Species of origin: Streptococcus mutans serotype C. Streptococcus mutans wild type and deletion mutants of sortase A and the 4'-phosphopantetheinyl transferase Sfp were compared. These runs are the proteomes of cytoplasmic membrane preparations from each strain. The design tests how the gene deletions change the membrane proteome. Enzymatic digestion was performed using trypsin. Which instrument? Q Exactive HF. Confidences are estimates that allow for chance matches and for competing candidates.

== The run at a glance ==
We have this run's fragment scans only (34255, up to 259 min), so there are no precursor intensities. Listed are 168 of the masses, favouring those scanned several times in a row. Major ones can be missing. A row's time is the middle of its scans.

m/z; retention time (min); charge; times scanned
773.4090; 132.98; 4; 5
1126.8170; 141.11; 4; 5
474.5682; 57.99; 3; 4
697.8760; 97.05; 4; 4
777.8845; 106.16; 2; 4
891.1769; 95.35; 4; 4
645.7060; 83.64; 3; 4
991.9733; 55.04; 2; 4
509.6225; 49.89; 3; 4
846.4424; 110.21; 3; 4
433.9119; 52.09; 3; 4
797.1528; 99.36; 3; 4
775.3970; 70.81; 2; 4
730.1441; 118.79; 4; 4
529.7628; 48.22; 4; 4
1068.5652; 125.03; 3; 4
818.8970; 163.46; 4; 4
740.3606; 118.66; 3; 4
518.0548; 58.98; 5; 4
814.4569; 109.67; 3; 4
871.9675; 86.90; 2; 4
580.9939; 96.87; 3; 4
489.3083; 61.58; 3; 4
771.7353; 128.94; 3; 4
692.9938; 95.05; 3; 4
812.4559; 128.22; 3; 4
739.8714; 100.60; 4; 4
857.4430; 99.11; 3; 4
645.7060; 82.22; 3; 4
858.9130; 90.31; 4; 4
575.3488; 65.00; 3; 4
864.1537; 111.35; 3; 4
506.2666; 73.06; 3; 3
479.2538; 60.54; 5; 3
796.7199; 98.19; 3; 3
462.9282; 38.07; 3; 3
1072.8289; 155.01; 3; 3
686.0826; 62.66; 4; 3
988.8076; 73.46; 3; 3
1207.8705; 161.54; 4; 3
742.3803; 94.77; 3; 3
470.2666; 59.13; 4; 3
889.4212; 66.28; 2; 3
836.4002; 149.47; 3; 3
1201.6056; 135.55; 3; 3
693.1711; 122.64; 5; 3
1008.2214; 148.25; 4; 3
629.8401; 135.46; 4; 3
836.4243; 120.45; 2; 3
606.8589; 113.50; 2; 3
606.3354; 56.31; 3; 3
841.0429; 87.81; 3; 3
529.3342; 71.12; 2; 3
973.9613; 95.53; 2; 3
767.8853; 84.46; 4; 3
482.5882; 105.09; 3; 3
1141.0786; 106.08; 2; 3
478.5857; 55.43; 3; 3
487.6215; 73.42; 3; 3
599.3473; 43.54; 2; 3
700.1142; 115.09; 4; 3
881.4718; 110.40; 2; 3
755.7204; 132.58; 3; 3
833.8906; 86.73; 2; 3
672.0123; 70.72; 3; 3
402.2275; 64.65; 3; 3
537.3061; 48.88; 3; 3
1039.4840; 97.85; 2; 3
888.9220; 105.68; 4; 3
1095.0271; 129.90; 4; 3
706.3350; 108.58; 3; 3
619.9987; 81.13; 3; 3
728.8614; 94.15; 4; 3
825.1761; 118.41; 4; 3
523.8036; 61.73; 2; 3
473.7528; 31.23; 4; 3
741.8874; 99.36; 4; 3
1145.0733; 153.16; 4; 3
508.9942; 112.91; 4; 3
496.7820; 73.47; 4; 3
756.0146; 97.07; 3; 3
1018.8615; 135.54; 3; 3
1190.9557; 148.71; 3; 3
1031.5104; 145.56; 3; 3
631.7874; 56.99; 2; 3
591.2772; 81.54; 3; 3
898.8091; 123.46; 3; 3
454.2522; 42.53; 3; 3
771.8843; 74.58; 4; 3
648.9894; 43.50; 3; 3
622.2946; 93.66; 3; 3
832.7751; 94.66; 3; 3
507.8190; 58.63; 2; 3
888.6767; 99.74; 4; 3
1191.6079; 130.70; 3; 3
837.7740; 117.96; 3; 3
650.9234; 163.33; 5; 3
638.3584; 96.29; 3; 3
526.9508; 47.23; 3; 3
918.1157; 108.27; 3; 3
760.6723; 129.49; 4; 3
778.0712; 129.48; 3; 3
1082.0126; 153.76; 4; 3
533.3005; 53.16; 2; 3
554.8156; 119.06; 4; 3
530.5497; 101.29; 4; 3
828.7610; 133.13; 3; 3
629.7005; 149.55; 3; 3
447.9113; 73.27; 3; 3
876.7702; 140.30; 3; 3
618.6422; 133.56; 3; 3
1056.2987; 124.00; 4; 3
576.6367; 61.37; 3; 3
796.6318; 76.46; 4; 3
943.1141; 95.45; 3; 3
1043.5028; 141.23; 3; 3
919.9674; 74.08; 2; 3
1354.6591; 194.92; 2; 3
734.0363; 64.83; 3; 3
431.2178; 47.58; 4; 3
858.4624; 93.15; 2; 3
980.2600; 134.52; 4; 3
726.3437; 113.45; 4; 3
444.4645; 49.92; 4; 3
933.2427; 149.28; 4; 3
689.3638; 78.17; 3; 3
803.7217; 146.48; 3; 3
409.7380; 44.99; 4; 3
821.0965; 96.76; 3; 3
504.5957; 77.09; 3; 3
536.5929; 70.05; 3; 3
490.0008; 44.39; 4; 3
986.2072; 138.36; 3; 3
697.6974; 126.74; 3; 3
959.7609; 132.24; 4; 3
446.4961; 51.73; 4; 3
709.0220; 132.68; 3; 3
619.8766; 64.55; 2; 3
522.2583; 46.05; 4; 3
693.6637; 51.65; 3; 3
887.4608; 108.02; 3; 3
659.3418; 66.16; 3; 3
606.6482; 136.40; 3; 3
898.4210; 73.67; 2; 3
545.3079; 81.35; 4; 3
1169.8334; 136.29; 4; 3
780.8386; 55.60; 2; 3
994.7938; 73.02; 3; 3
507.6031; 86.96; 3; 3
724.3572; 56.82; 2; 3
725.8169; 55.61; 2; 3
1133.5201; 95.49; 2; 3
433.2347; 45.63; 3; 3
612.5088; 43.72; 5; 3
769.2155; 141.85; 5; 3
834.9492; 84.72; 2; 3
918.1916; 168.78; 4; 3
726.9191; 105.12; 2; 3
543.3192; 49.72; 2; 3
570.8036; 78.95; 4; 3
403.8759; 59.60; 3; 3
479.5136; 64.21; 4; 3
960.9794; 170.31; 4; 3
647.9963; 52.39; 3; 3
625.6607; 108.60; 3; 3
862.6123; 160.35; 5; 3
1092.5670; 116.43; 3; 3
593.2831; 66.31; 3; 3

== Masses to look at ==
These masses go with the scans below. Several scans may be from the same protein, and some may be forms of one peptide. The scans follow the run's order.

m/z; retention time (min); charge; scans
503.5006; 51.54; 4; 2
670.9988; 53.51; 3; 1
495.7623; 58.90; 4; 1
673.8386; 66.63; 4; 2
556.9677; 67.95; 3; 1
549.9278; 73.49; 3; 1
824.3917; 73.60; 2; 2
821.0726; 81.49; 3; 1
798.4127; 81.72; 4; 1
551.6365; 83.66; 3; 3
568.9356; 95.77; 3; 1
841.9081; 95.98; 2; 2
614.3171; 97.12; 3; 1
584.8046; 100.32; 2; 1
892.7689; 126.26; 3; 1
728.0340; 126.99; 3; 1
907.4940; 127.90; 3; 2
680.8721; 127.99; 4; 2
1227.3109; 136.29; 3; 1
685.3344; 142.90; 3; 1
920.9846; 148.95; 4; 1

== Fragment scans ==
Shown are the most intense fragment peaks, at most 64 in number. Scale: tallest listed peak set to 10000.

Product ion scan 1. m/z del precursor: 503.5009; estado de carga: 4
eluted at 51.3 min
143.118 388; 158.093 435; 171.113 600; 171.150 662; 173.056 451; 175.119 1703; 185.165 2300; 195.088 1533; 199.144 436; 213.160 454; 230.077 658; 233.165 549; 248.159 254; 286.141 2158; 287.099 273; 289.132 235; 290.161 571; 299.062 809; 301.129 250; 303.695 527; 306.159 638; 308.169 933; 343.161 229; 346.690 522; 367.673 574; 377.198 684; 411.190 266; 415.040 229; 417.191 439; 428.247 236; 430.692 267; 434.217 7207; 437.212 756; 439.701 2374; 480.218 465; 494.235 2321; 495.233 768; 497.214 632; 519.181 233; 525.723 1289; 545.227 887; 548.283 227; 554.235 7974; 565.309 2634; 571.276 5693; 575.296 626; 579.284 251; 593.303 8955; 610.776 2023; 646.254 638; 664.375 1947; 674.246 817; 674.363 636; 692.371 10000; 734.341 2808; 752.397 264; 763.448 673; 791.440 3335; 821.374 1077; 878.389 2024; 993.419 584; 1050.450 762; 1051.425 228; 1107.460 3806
Top candidate: HGIEGVVVIGGDGSYHGAMR
Assignment confidence: very strong, 99%
Lower-ranked matches: -
What each peak is: 175.119: y1, 306.159: y2, 377.198: y3, 434.217: y4, 571.276: y5, 286.141: y5++, 734.341: y6, 367.673: y6++, 821.374: y7, 411.190: y7++, 878.389: y8, 439.701: y8++, 993.419: y9, 497.214: y9++, 1050.450: y10, 525.723: y10++, 1107.460: y11, 554.235: y11++, 610.776: y12++, 195.088: b2, 308.169: b3, 437.212: b4, 494.235: b5, 593.303: b6, 692.371: b7, 346.690: b7++, 791.440: b8, 158.093: y1-NH3, 289.132: y2-NH3, 417.191: y4-NH3, 430.692: y8-H2O++, 545.227: y11-H2O++, 290.161: b3-H2O, 575.296: b6-H2O, 674.363: b7-H2O, 565.309: a6, 664.375: a7, 763.448: a8, 143.118: int GI-CO, 171.113: int GI, 171.150: int VV-CO, 173.056: int GD, 185.165: int VI-CO, 199.144: int VV, 213.160: int VI, 230.077: int GGD, 287.099: int GGDG, 301.129: int YH, 343.161: int IGGD

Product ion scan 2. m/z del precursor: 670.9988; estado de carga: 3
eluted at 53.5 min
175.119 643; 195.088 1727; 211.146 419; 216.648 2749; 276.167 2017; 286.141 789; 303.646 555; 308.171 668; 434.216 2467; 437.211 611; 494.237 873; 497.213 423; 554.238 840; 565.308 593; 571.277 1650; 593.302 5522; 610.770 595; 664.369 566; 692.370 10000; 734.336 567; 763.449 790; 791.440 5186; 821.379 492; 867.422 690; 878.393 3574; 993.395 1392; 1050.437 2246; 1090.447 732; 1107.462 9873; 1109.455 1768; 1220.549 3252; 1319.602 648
Same neutral mass as scan 1, at another charge, but 2 min later. Recurring here: that scan's y6, y7, y8, y9++, y10, y11, y11++ and y12++.
Top candidate: HGIEGVVVIGGDGSYHGAMR
Assignment confidence: very strong, 99%
Lower-ranked matches: -
What each peak is: 175.119: y1, 434.216: y4, 571.277: y5, 286.141: y5++, 734.336: y6, 821.379: y7, 878.393: y8, 497.213: y9++, 1050.437: y10, 1107.462: y11, 554.238: y11++, 1220.549: y12, 610.770: y12++, 1319.602: y13, 195.088: b2, 308.171: b3, 437.211: b4, 494.237: b5, 593.302: b6, 692.370: b7, 791.440: b8, 1090.447: y11-NH3, 565.308: a6, 763.449: a8

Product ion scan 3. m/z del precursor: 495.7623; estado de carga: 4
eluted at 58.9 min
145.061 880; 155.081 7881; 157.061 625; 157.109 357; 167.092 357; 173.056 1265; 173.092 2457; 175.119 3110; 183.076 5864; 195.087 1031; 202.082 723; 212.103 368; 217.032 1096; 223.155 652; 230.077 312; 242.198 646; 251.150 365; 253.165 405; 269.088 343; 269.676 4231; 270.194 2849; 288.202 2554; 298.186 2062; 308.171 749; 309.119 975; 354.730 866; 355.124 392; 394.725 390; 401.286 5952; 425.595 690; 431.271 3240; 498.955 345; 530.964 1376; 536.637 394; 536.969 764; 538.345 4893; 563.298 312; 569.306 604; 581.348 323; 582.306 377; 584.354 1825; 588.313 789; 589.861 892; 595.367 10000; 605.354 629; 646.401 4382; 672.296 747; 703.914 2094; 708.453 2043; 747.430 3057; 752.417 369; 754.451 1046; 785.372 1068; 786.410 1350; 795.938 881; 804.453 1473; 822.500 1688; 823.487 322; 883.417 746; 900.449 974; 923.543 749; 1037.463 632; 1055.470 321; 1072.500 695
Top candidate: EAGDNSDLRVTNLGHILR
Assignment confidence: very strong, 99%
Lower-ranked matches: -
What each peak is: 175.119: y1, 288.202: y2, 401.286: y3, 538.345: y4, 269.676: y4++, 595.367: y5, 298.186: y5++, 708.453: y6, 354.730: y6++, 822.500: y7, 923.543: y8, 589.861: y10++, 646.401: y11++, 431.271: y11+++, 703.914: y12++, 747.430: y13++, 804.453: y14++, 536.637: y14+++, 157.109: y1-H2O, 270.194: y2-H2O, 581.348: y10-NH3++, 795.938: y14-NH3++, 183.076: b2-H2O, 355.124: b4-H2O, 173.092: a2, 145.061: int GD-CO, 167.092: int GH-CO, 173.056: int GD, 195.087: int GH, 202.082: int NS, 223.155: int HI-CO, 230.077: int DN, 251.150: int HI, 308.171: int LGH, 536.969: y14+++ M+1

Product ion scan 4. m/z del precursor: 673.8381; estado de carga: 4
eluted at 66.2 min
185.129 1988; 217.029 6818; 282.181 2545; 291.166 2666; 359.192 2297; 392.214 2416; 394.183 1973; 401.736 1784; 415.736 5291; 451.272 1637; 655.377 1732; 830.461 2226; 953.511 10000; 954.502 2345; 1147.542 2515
Top candidate: SKNHHLIVLAEGVM[Oxidation]HGEEFAAQMK
Assignment confidence: very weak, 35%
Lower-ranked matches: SKNHHLIVLAEGVMHGEEFAAQM[Oxidation]K [very weak, 25%]
The fragments leave the site open.
What each peak is for the leading candidate: 1147.542: y10, 359.192: b6++, 830.461: b7, 415.736: b7++

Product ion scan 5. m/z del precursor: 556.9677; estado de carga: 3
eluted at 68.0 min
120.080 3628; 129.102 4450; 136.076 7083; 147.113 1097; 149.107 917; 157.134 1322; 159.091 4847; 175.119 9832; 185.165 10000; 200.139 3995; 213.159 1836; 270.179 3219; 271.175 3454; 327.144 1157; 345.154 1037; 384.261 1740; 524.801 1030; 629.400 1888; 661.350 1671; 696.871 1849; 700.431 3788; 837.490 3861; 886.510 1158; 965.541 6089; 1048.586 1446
Top candidate: VIASWM[Oxidation]GAHAVELLR
Assignment confidence: strong, 90%
Lower-ranked matches: -
What each peak is: 175.119: y1, 629.400: y5, 700.431: y6, 837.490: y7, 965.541: y9, 213.159: b2, 271.175: y2-NH3, 384.261: y3-NH3, 1048.586: y10-CH4SO, 185.165: a2, 327.144: int ASW-H2O, 345.154: int ASW, 159.091: immonium W

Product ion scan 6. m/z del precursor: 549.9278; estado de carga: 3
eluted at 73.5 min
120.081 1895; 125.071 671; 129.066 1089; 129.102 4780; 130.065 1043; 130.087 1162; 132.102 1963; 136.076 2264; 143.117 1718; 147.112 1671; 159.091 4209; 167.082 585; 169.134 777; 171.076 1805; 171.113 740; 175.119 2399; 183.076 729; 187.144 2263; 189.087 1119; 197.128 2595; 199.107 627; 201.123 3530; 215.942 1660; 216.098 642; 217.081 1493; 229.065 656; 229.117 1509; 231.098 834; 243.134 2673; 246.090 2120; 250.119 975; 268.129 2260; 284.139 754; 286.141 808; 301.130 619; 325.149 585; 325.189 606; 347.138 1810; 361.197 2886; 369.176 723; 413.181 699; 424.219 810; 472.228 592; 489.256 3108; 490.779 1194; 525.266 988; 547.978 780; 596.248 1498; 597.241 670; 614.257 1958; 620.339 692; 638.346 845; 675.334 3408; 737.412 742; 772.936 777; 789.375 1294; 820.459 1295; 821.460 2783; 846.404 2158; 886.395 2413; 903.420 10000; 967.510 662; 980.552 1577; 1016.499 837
Top candidate: MNTPSTIGGNWQWR
Assignment confidence: very strong, 99%
Lower-ranked matches: -
What each peak is: 175.119: y1, 361.197: y2, 489.256: y3, 675.334: y4, 789.375: y5, 846.404: y6, 903.420: y7, 1016.499: y8, 246.090: b2, 347.138: b3, 472.228: y3-NH3, 886.395: y7-NH3, 229.065: b2-NH3, 614.257: b6-H2O, 268.129: int TPS-H2O, 286.141: int TPS, 159.091: immonium W

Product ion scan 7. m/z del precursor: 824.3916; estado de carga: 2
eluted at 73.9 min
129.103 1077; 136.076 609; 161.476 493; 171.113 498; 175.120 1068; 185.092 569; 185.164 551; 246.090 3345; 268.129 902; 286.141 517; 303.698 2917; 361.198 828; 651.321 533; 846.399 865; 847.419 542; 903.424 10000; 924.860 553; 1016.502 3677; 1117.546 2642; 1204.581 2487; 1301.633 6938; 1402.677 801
The same neutral mass as scan 6, in a different charge state and at about the same time. Shared peaks include scan 6's b2, y1, y2, y6, y7 and y8.
Top candidate: MNTPSTIGGNWQWR
Assignment confidence: very strong, 99%
Lower-ranked matches: -
What each peak is: 175.120: y1, 361.198: y2, 846.399: y6, 903.424: y7, 1016.502: y8, 1117.546: y9, 1204.581: y10, 1301.633: y11, 651.321: y11++, 1402.677: y12, 246.090: b2, 171.113: int IG, 185.092: int PS, 268.129: int TPS-H2O, 286.141: int TPS

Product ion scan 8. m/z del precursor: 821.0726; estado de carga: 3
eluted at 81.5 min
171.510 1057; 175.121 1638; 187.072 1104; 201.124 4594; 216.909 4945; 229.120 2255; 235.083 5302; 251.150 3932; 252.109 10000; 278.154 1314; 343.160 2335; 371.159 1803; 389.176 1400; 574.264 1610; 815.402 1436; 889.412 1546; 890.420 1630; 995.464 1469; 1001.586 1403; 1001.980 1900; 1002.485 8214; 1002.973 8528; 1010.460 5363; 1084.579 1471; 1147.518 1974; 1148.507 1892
Top candidate: NHHLIVLAEGVMHGEEFAAQMK
Assignment confidence: weak, 60%
Lower-ranked matches: -
What each peak is: 278.154: y2, 1010.460: y9, 1147.518: y10, 574.264: y10++, 252.109: b2, 1084.579: b10, 235.083: b2-NH3, 371.159: b3-H2O, 815.402: prec-NH3+++

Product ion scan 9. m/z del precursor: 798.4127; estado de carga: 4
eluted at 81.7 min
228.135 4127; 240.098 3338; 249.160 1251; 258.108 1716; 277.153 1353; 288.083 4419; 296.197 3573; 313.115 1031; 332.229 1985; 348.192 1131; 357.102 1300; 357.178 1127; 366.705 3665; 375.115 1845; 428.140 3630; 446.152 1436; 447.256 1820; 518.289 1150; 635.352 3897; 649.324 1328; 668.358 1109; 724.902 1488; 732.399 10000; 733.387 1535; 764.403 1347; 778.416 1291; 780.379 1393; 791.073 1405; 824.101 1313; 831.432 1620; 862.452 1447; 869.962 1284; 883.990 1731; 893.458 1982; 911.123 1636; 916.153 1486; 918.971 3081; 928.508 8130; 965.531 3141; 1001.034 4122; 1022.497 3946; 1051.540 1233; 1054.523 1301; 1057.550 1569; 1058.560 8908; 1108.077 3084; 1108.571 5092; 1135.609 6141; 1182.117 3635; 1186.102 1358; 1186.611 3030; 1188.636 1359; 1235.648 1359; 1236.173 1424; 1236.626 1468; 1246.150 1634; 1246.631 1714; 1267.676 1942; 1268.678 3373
Top candidate: LTVEQEEFVDAYTNRKPIEPVNQAMLR
Assignment confidence: strong, 90%
Lower-ranked matches: -
What each peak is: 928.508: y8, 1057.550: y9, 1267.676: y11, 883.990: y15++, 965.531: y16++, 1001.034: y17++, 1058.560: y18++, 1108.077: y19++, 1246.150: y21++, 296.197: b3-H2O, 357.178: int VEQ, 1108.571: y19++ M+1

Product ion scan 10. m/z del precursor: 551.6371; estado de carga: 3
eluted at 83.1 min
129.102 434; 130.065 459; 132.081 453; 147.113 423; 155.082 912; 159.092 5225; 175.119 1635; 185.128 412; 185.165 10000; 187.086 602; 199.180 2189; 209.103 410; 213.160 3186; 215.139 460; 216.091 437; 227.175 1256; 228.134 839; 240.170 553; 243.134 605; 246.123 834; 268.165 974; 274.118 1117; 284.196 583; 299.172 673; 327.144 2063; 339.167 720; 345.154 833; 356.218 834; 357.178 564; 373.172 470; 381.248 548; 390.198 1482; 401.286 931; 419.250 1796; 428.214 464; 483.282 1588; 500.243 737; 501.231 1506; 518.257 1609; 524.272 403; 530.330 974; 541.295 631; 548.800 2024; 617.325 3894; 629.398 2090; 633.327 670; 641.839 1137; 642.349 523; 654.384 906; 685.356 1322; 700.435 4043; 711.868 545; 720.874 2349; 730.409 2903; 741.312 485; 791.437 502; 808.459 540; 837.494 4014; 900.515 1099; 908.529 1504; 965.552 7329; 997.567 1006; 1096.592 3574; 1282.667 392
Against scan 5, this peptide measures about 15.99 Da lighter. Recurring here: scan 5's b2, y1, y5, y6, y7 and y9.
Top candidate: VIASWMGAHAVELLR
Assignment confidence: very strong, 99%
Lower-ranked matches: -
What each peak is: 175.119: y1, 401.286: y3, 530.330: y4, 629.398: y5, 700.435: y6, 837.494: y7, 419.250: y7++, 908.529: y8, 965.552: y9, 483.282: y9++, 1096.592: y10, 548.800: y10++, 1282.667: y11, 641.839: y11++, 685.356: y12++, 720.874: y13++, 213.160: b2, 284.196: b3, 633.327: y11-NH3++, 711.868: y13-H2O++, 185.165: a2, 185.128: int IA, 209.103: int AH, 215.139: int EL-CO, 243.134: int EL, 246.123: int SW-CO, 274.118: int SW, 327.144: int ASW-H2O, 345.154: int ASW, 159.092: immonium W
Probable second peptide in the scan: LLELNAPGIIVQNEK, charge 3, m/z 550.98; its peaks: 147.113: y1, 227.175: b2, 356.218: b3, 390.198: y3, 518.257: y4, 617.325: y5, 654.384: b6, 730.409: y6, 808.459: b8, 900.515: y8, 997.567: y9

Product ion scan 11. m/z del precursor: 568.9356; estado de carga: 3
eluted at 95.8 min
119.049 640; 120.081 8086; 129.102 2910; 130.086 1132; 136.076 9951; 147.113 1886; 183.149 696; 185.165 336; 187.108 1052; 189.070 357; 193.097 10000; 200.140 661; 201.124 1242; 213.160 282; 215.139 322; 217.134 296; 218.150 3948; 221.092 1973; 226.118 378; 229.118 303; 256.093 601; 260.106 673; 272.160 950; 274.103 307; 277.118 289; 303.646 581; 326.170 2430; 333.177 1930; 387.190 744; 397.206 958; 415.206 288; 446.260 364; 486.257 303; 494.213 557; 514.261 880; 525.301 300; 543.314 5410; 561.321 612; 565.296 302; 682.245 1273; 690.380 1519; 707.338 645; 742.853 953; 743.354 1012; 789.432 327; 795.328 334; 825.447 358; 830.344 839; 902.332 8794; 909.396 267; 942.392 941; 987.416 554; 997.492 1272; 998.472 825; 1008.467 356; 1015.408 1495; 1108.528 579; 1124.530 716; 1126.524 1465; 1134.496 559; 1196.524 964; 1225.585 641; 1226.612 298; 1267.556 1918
Top candidate: GYAGMVEGDIFPLDAK + a sodium ion in place of a proton (+21.982 Da) (site open)
Assignment confidence: strong, 90%
Lower-ranked matches: -
What each peak is: 147.113: y1, 218.150: y2, 333.177: y3, 446.260: y4, 543.314: y5, 272.160: y5++, 690.380: y6, 997.492: y9, 1126.524: y10, 707.338: y13++, 742.853: y14++, 221.092: b2, 902.332: b9, 1015.408: b10, 129.102: y1-H2O, 130.086: y1-NH3, 200.140: y2-H2O, 201.124: y2-NH3, 525.301: y5-H2O, 1108.528: y10-H2O, 193.097: a2, 987.416: a10, 189.070: int GM, 229.118: int VE, 260.106: int AGM, 326.170: int PLD, 397.206: int PLDA, 120.081: immonium F, 136.076: immonium Y, 743.354: y14++ M+1

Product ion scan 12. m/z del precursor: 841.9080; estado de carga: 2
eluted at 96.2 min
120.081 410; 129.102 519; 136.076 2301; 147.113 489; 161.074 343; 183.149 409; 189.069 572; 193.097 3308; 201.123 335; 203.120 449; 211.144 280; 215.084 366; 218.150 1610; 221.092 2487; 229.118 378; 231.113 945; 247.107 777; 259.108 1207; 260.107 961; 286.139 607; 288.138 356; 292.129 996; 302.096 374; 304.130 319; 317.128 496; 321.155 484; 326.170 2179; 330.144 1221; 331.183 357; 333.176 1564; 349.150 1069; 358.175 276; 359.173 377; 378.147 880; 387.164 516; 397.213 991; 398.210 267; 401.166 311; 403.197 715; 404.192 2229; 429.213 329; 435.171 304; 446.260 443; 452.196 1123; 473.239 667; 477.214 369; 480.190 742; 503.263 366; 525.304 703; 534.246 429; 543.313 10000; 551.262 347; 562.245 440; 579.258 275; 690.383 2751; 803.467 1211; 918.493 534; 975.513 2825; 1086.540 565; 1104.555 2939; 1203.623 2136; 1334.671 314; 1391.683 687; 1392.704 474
Relative to scan 11, the neutral mass is about 21.98 Da lighter. Shared peaks include scan 11's b2, y1, y2, y3, y4, y5 and y6. Shifted by that mass: scan 11's y9 to 975.513, y10 to 1104.555.
Top candidate: GYAGMVEGDIFPLDAK
Assignment confidence: very strong, 99%
Lower-ranked matches: -
What each peak is: 147.113: y1, 218.150: y2, 333.176: y3, 446.260: y4, 543.313: y5, 690.383: y6, 803.467: y7, 918.493: y8, 975.513: y9, 1104.555: y10, 1203.623: y11, 1334.671: y12, 1391.683: y13, 221.092: b2, 292.129: b3, 349.150: b4, 480.190: b5, 579.258: b6, 129.102: y1-H2O, 201.123: y2-NH3, 525.304: y5-H2O, 1086.540: y10-H2O, 193.097: a2, 321.155: a4, 452.196: a5, 551.262: a6, 161.074: int GM-CO, 183.149: int PL-CO, 189.069: int GM, 211.144: int PL, 229.118: int VE, 260.107: int AGM, 286.139: int VEG, 288.138: int GMV, 302.096: int EGD, 326.170: int PLD, 359.173: int AGMV, 401.166: int VEGD, 473.239: int DIFP, 120.081: immonium F, 136.076: immonium Y

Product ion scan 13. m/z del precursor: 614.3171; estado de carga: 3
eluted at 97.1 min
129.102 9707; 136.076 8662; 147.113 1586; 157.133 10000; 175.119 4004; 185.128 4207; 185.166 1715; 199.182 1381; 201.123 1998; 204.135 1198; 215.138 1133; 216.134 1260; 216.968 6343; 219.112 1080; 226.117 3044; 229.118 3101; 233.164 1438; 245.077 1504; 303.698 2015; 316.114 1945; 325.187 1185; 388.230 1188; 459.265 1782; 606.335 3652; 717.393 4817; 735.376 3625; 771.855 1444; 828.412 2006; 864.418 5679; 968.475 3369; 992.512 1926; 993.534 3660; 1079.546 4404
Top candidate: no peptide assigned
Some peaks fit a peptide that may have been co-isolated: AIIDEAFSKEEFAAAAR, charge 3, m/z 613.65; its peaks: 175.119: y1, 185.128: b2, 388.230: y4, 459.265: y5, 606.335: y6, 735.376: y7, 864.418: y8, 992.512: y9, 1079.546: y10

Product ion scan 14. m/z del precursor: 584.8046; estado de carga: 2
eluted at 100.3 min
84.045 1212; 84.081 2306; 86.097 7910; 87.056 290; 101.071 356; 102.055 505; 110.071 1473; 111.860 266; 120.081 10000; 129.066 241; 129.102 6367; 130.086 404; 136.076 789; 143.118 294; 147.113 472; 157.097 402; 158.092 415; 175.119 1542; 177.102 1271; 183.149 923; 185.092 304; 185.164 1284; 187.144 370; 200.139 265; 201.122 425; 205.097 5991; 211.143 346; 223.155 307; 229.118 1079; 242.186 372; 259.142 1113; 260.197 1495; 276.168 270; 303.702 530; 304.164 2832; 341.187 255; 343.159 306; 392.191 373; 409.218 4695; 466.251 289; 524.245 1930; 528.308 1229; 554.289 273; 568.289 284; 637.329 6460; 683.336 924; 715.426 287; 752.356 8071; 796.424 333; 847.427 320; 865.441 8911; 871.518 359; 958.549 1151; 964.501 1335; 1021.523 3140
Top candidate: FGVLDLDFSR
Assignment confidence: very strong, 99%
Lower-ranked matches: -
What each peak is: 175.119: y1, 409.218: y3, 524.245: y4, 637.329: y5, 752.356: y6, 865.441: y7, 964.501: y8, 1021.523: y9, 205.097: b2, 304.164: b3, 158.092: y1-NH3, 392.191: y3-NH3, 847.427: y7-H2O, 177.102: a2, 276.168: a3, 129.102: int GV-CO, 157.097: int GV, 201.122: int LD-CO, 229.118: int LD, 86.097: immonium L/I, 120.081: immonium F

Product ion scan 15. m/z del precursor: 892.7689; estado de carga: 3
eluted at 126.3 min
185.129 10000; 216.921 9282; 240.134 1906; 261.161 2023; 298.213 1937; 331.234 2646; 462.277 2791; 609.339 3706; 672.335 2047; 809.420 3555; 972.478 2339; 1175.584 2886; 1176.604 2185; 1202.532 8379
Top candidate: LALFEEKNETWLDDYAEFMAIK
Assignment confidence: strong, 90%
Lower-ranked matches: -
What each peak is: 331.234: y3, 462.277: y4, 609.339: y5, 809.420: y7, 972.478: y8, 1202.532: y10, 185.129: b2, 298.213: b3, 1175.584: b10, 672.335: b11-H2O++, 261.161: int LF

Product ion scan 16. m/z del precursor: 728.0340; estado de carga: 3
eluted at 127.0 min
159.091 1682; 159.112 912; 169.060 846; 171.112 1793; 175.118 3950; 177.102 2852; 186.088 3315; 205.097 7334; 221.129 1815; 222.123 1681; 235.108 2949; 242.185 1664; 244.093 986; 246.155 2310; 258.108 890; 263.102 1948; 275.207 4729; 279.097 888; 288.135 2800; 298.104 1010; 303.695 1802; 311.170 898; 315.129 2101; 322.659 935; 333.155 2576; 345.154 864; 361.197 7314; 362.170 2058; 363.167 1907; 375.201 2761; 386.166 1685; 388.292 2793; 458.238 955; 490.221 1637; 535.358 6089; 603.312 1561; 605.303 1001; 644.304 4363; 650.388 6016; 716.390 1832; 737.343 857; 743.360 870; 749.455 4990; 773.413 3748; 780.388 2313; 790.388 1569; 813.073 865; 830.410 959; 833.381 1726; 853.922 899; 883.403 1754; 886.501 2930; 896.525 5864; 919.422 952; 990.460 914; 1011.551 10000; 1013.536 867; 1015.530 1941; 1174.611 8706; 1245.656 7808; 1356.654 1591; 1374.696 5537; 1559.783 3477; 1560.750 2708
Top candidate: FGIGTFGQEAYDFVDFLKK
Assignment confidence: very strong, 99%
Lower-ranked matches: -
What each peak is: 275.207: y2, 388.292: y3, 535.358: y4, 650.388: y5, 749.455: y6, 896.525: y7, 1011.551: y8, 1174.611: y9, 1245.656: y10, 1374.696: y11, 1559.783: y13, 780.388: y13++, 853.922: y14++, 205.097: b2, 375.201: b4, 743.360: y12-NH3++, 458.238: b5-H2O, 605.303: b6-H2O, 790.388: b8-H2O, 919.422: b9-H2O, 990.460: b10-H2O, 177.102: a2, 171.112: int GI, 186.088: int GQ, 235.108: int AY, 242.185: int LK, 258.108: int QE, 263.102: int DF, 279.097: int YD, 315.129: int GQE, 333.155: int FGQ, 362.170: int DFV, 363.167: int GTFG, 386.166: int GQEA

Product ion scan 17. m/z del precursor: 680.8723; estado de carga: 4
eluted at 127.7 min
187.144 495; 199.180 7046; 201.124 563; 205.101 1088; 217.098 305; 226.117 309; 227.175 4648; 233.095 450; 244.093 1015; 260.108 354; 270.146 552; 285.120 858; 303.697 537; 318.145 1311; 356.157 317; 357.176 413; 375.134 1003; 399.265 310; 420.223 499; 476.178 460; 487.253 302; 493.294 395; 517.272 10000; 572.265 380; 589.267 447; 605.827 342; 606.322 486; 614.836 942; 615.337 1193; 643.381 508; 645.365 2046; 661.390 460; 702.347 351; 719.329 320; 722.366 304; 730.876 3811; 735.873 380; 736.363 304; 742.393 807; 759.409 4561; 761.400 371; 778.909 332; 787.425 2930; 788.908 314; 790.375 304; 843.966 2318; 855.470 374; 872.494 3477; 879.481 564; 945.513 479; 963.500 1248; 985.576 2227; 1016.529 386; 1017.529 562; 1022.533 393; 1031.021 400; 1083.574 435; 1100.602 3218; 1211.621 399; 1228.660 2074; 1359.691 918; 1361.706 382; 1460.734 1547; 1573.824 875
Top candidate: LLFSTVSNTAILTMQDLLNKPASSR
Assignment confidence: very strong, 99%
Lower-ranked matches: -
What each peak is: 420.223: y4, 517.272: y5, 645.365: y6, 759.409: y7, 872.494: y8, 985.576: y9, 493.294: y9++, 1100.602: y10, 1228.660: y11, 614.836: y11++, 1359.691: y12, 1460.734: y13, 730.876: y13++, 1573.824: y14, 787.425: y14++, 843.966: y15++, 879.481: y16++, 227.175: b2, 661.390: b6, 963.500: b9, 855.470: y8-NH3, 1083.574: y10-NH3, 1211.621: y11-NH3, 605.827: y11-H2O++, 606.322: y11-NH3++, 722.366: y13-NH3++, 778.909: y14-NH3++, 643.381: b6-H2O, 945.513: b9-H2O, 1016.529: b10-H2O, 1017.529: b10-NH3, 199.180: a2, 201.124: int TV, 205.101: int TM-CO, 233.095: int TM, 244.093: int QD, 260.108: int MQ, 357.176: int QDL, 375.134: int MQD, 476.178: int TMQD, 615.337: y11++ M+1

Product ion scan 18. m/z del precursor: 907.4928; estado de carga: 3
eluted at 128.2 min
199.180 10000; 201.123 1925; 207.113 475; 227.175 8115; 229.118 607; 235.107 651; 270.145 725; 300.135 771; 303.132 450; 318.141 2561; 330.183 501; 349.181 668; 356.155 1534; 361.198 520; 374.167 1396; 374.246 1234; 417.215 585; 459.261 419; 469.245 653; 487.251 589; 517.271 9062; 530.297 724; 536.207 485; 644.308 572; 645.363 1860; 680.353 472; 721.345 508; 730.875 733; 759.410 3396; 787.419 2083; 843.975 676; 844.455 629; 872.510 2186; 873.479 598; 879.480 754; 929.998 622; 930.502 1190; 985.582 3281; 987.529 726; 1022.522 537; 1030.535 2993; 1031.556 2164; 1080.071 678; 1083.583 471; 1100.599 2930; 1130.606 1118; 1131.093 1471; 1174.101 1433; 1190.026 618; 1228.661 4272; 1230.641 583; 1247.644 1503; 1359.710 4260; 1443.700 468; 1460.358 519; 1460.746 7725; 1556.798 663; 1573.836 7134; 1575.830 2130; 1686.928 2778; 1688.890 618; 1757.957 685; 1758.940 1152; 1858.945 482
Same neutral mass as scan 17, at another charge and at about the same time. The peaks in common include that scan's y11, y12, y13, y13++, y14, y14++, y15++ and y16++.
Top candidate: LLFSTVSNTAILTMQDLLNKPASSR
Assignment confidence: very strong, 99%
Lower-ranked matches: -
What each peak is: 349.181: y3, 517.271: y5, 645.363: y6, 759.410: y7, 872.510: y8, 985.582: y9, 1100.599: y10, 1228.661: y11, 1359.710: y12, 680.353: y12++, 1460.746: y13, 730.875: y13++, 1573.836: y14, 787.419: y14++, 1686.928: y15, 843.975: y15++, 1757.957: y16, 879.480: y16++, 929.998: y17++, 1030.535: y19++, 1080.071: y20++, 1130.606: y21++, 1174.101: y22++, 1247.644: y23++, 227.175: b2, 374.246: b3, 1083.583: y10-NH3, 1443.700: y13-NH3, 1556.798: y14-NH3, 844.455: b8-H2O, 199.180: a2, 201.123: int TV, 207.113: int FS-CO, 229.118: int DL, 235.107: int FS, 303.132: int SNT, 374.167: int SNTA, 459.261: int ILTM, 930.502: y17++ M+1

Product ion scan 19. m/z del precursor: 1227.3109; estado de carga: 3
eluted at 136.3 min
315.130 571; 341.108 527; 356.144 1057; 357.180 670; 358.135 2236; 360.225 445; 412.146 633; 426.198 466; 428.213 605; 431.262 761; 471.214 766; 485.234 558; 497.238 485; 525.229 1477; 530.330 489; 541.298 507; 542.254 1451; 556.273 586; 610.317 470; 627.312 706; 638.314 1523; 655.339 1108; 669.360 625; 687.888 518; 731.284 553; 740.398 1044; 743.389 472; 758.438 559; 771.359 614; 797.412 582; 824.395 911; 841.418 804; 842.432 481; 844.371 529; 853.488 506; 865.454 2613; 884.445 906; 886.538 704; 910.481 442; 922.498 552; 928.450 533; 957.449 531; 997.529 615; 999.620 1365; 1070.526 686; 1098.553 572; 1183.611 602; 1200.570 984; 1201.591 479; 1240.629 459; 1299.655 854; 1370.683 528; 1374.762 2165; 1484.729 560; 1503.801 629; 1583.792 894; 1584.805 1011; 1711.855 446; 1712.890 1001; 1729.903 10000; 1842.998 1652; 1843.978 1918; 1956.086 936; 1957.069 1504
Top candidate: NAGDIALWSGIAAGADQIIIPEEPYDIKEVVANVK
Assignment confidence: very strong, 99%
Lower-ranked matches: -
What each peak is: 360.225: y3, 431.262: y4, 530.330: y5, 758.438: y7, 886.538: y8, 999.620: y9, 1374.762: y12, 687.888: y12++, 1503.801: y13, 1729.903: y15, 865.454: y15++, 1842.998: y16, 1956.086: y17, 358.135: b4, 471.214: b5, 542.254: b6, 655.339: b7, 841.418: b8, 928.450: b9, 1098.553: b11, 1240.629: b13, 1712.890: y15-NH3, 341.108: b4-NH3, 525.229: b6-NH3, 638.314: b7-NH3, 824.395: b8-NH3, 315.130: int ADQ, 356.144: int PEE, 428.213: int ADQI, 731.284: int PEEPYD

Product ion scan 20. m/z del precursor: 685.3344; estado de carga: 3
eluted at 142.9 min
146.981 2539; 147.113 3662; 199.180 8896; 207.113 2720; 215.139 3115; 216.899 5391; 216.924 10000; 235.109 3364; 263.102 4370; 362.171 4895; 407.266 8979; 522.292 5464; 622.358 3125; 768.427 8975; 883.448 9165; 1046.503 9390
Against scan 16, the neutral mass is about 128.10 Da lighter. Moved by the same mass: that scan's y2 to 147.113 (y1 here), y4 to 407.266 (y3 here), y5 to 522.292 (y4 here), y7 to 768.427 (y6 here), y8 to 883.448 (y7 here).
Top candidate: FGIGTFGQEAYDFVDFLK
Assignment confidence: strong, 90%
Lower-ranked matches: -
What each peak is: 147.113: y1, 407.266: y3, 522.292: y4, 768.427: y6, 883.448: y7, 1046.503: y8, 207.113: int AY-CO, 235.109: int AY, 263.102: int DF, 362.171: int DFV

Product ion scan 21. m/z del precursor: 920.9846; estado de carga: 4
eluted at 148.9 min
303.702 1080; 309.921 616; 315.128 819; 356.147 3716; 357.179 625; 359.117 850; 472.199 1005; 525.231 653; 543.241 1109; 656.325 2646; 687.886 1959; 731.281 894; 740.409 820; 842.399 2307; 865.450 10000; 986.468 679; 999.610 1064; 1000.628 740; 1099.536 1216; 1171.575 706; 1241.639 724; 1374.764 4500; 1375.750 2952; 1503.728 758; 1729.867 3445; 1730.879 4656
Against scan 19, this peptide measures about 1.00 Da heavier. Recurring here: scan 19's y9, y12, y12++, y15 and y15++. Moved by the same mass: scan 19's b6 to 543.241, b7 to 656.325, b8 to 842.399, b11 to 1099.536, b13 to 1241.639.
Top candidate: N[Deamidated]AGDIALWSGIAAGADQIIIPEEPYDIKEVVANVK
Assignment confidence: strong, 85%
Lower-ranked matches: -
What each peak is: 999.610: y9, 1374.764: y12, 687.886: y12++, 1729.867: y15, 865.450: y15++, 359.117: b4, 472.199: b5, 543.241: b6, 656.325: b7, 842.399: b8, 986.468: b10, 1099.536: b11, 1241.639: b13, 525.231: b6-H2O, 315.128: int ADQ, 731.281: int PEEPYD, 1730.879: y15 M+1

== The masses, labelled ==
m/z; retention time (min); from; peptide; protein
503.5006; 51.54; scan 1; HGIEGVVVIGGDGSYHGAMR; pfkA
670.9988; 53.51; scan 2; HGIEGVVVIGGDGSYHGAMR; pfkA
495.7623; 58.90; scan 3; EAGDNSDLRVTNLGHILR; pfkA
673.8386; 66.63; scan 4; SKNHHLIVLAEGVM[Oxidation]HGEEFAAQMK (only a guess); pfkA, if the peptide is right
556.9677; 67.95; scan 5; VIASWM[Oxidation]GAHAVELLR; pfkA
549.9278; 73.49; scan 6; MNTPSTIGGNWQWR; malQ
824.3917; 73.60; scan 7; MNTPSTIGGNWQWR; malQ
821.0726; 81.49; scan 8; NHHLIVLAEGVMHGEEFAAQMK (uncertain); pfkA, if the peptide is right
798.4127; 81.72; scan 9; LTVEQEEFVDAYTNRKPIEPVNQAMLR; malQ
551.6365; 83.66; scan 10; VIASWMGAHAVELLR; pfkA
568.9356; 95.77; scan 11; GYAGMVEGDIFPLDAK and a sodium ion in place of a proton (+21.982 Da), position not fixed by the fragments; pfkA
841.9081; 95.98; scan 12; GYAGMVEGDIFPLDAK; pfkA
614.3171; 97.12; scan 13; no label; -
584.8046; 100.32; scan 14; FGVLDLDFSR; Amino acid ABC transporter permease (A0AAX1K187)
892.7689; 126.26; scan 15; LALFEEKNETWLDDYAEFMAIK; malQ
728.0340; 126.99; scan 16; FGIGTFGQEAYDFVDFLKK; malQ
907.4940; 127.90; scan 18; LLFSTVSNTAILTMQDLLNKPASSR; malQ
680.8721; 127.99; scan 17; LLFSTVSNTAILTMQDLLNKPASSR; malQ
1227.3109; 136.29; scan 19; NAGDIALWSGIAAGADQIIIPEEPYDIKEVVANVK; pfkA
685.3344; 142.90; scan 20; FGIGTFGQEAYDFVDFLK; malQ
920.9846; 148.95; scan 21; N[Deamidated]AGDIALWSGIAAGADQIIIPEEPYDIKEVVANVK; pfkA

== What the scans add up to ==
- Scans 1, 2, 3, 5, 10, 11, 12, 19 and 21: 5 peptides of ATP-dependent 6-phosphofructokinase (pfkA, Q8DTX6). These scans cover residues 40-55, 92-111, 172-206, 237-254 and 264-278 of its 337 residues. Scans 4 and 8 may belong here too.
- Scans 6, 7, 9, 15, 16, 17, 18 and 20: 6 peptides of 4-alpha-glucanotransferase (malQ, Q8DT30). These scans cover residues 19-37, 129-150 and 408-473 of its 509 residues.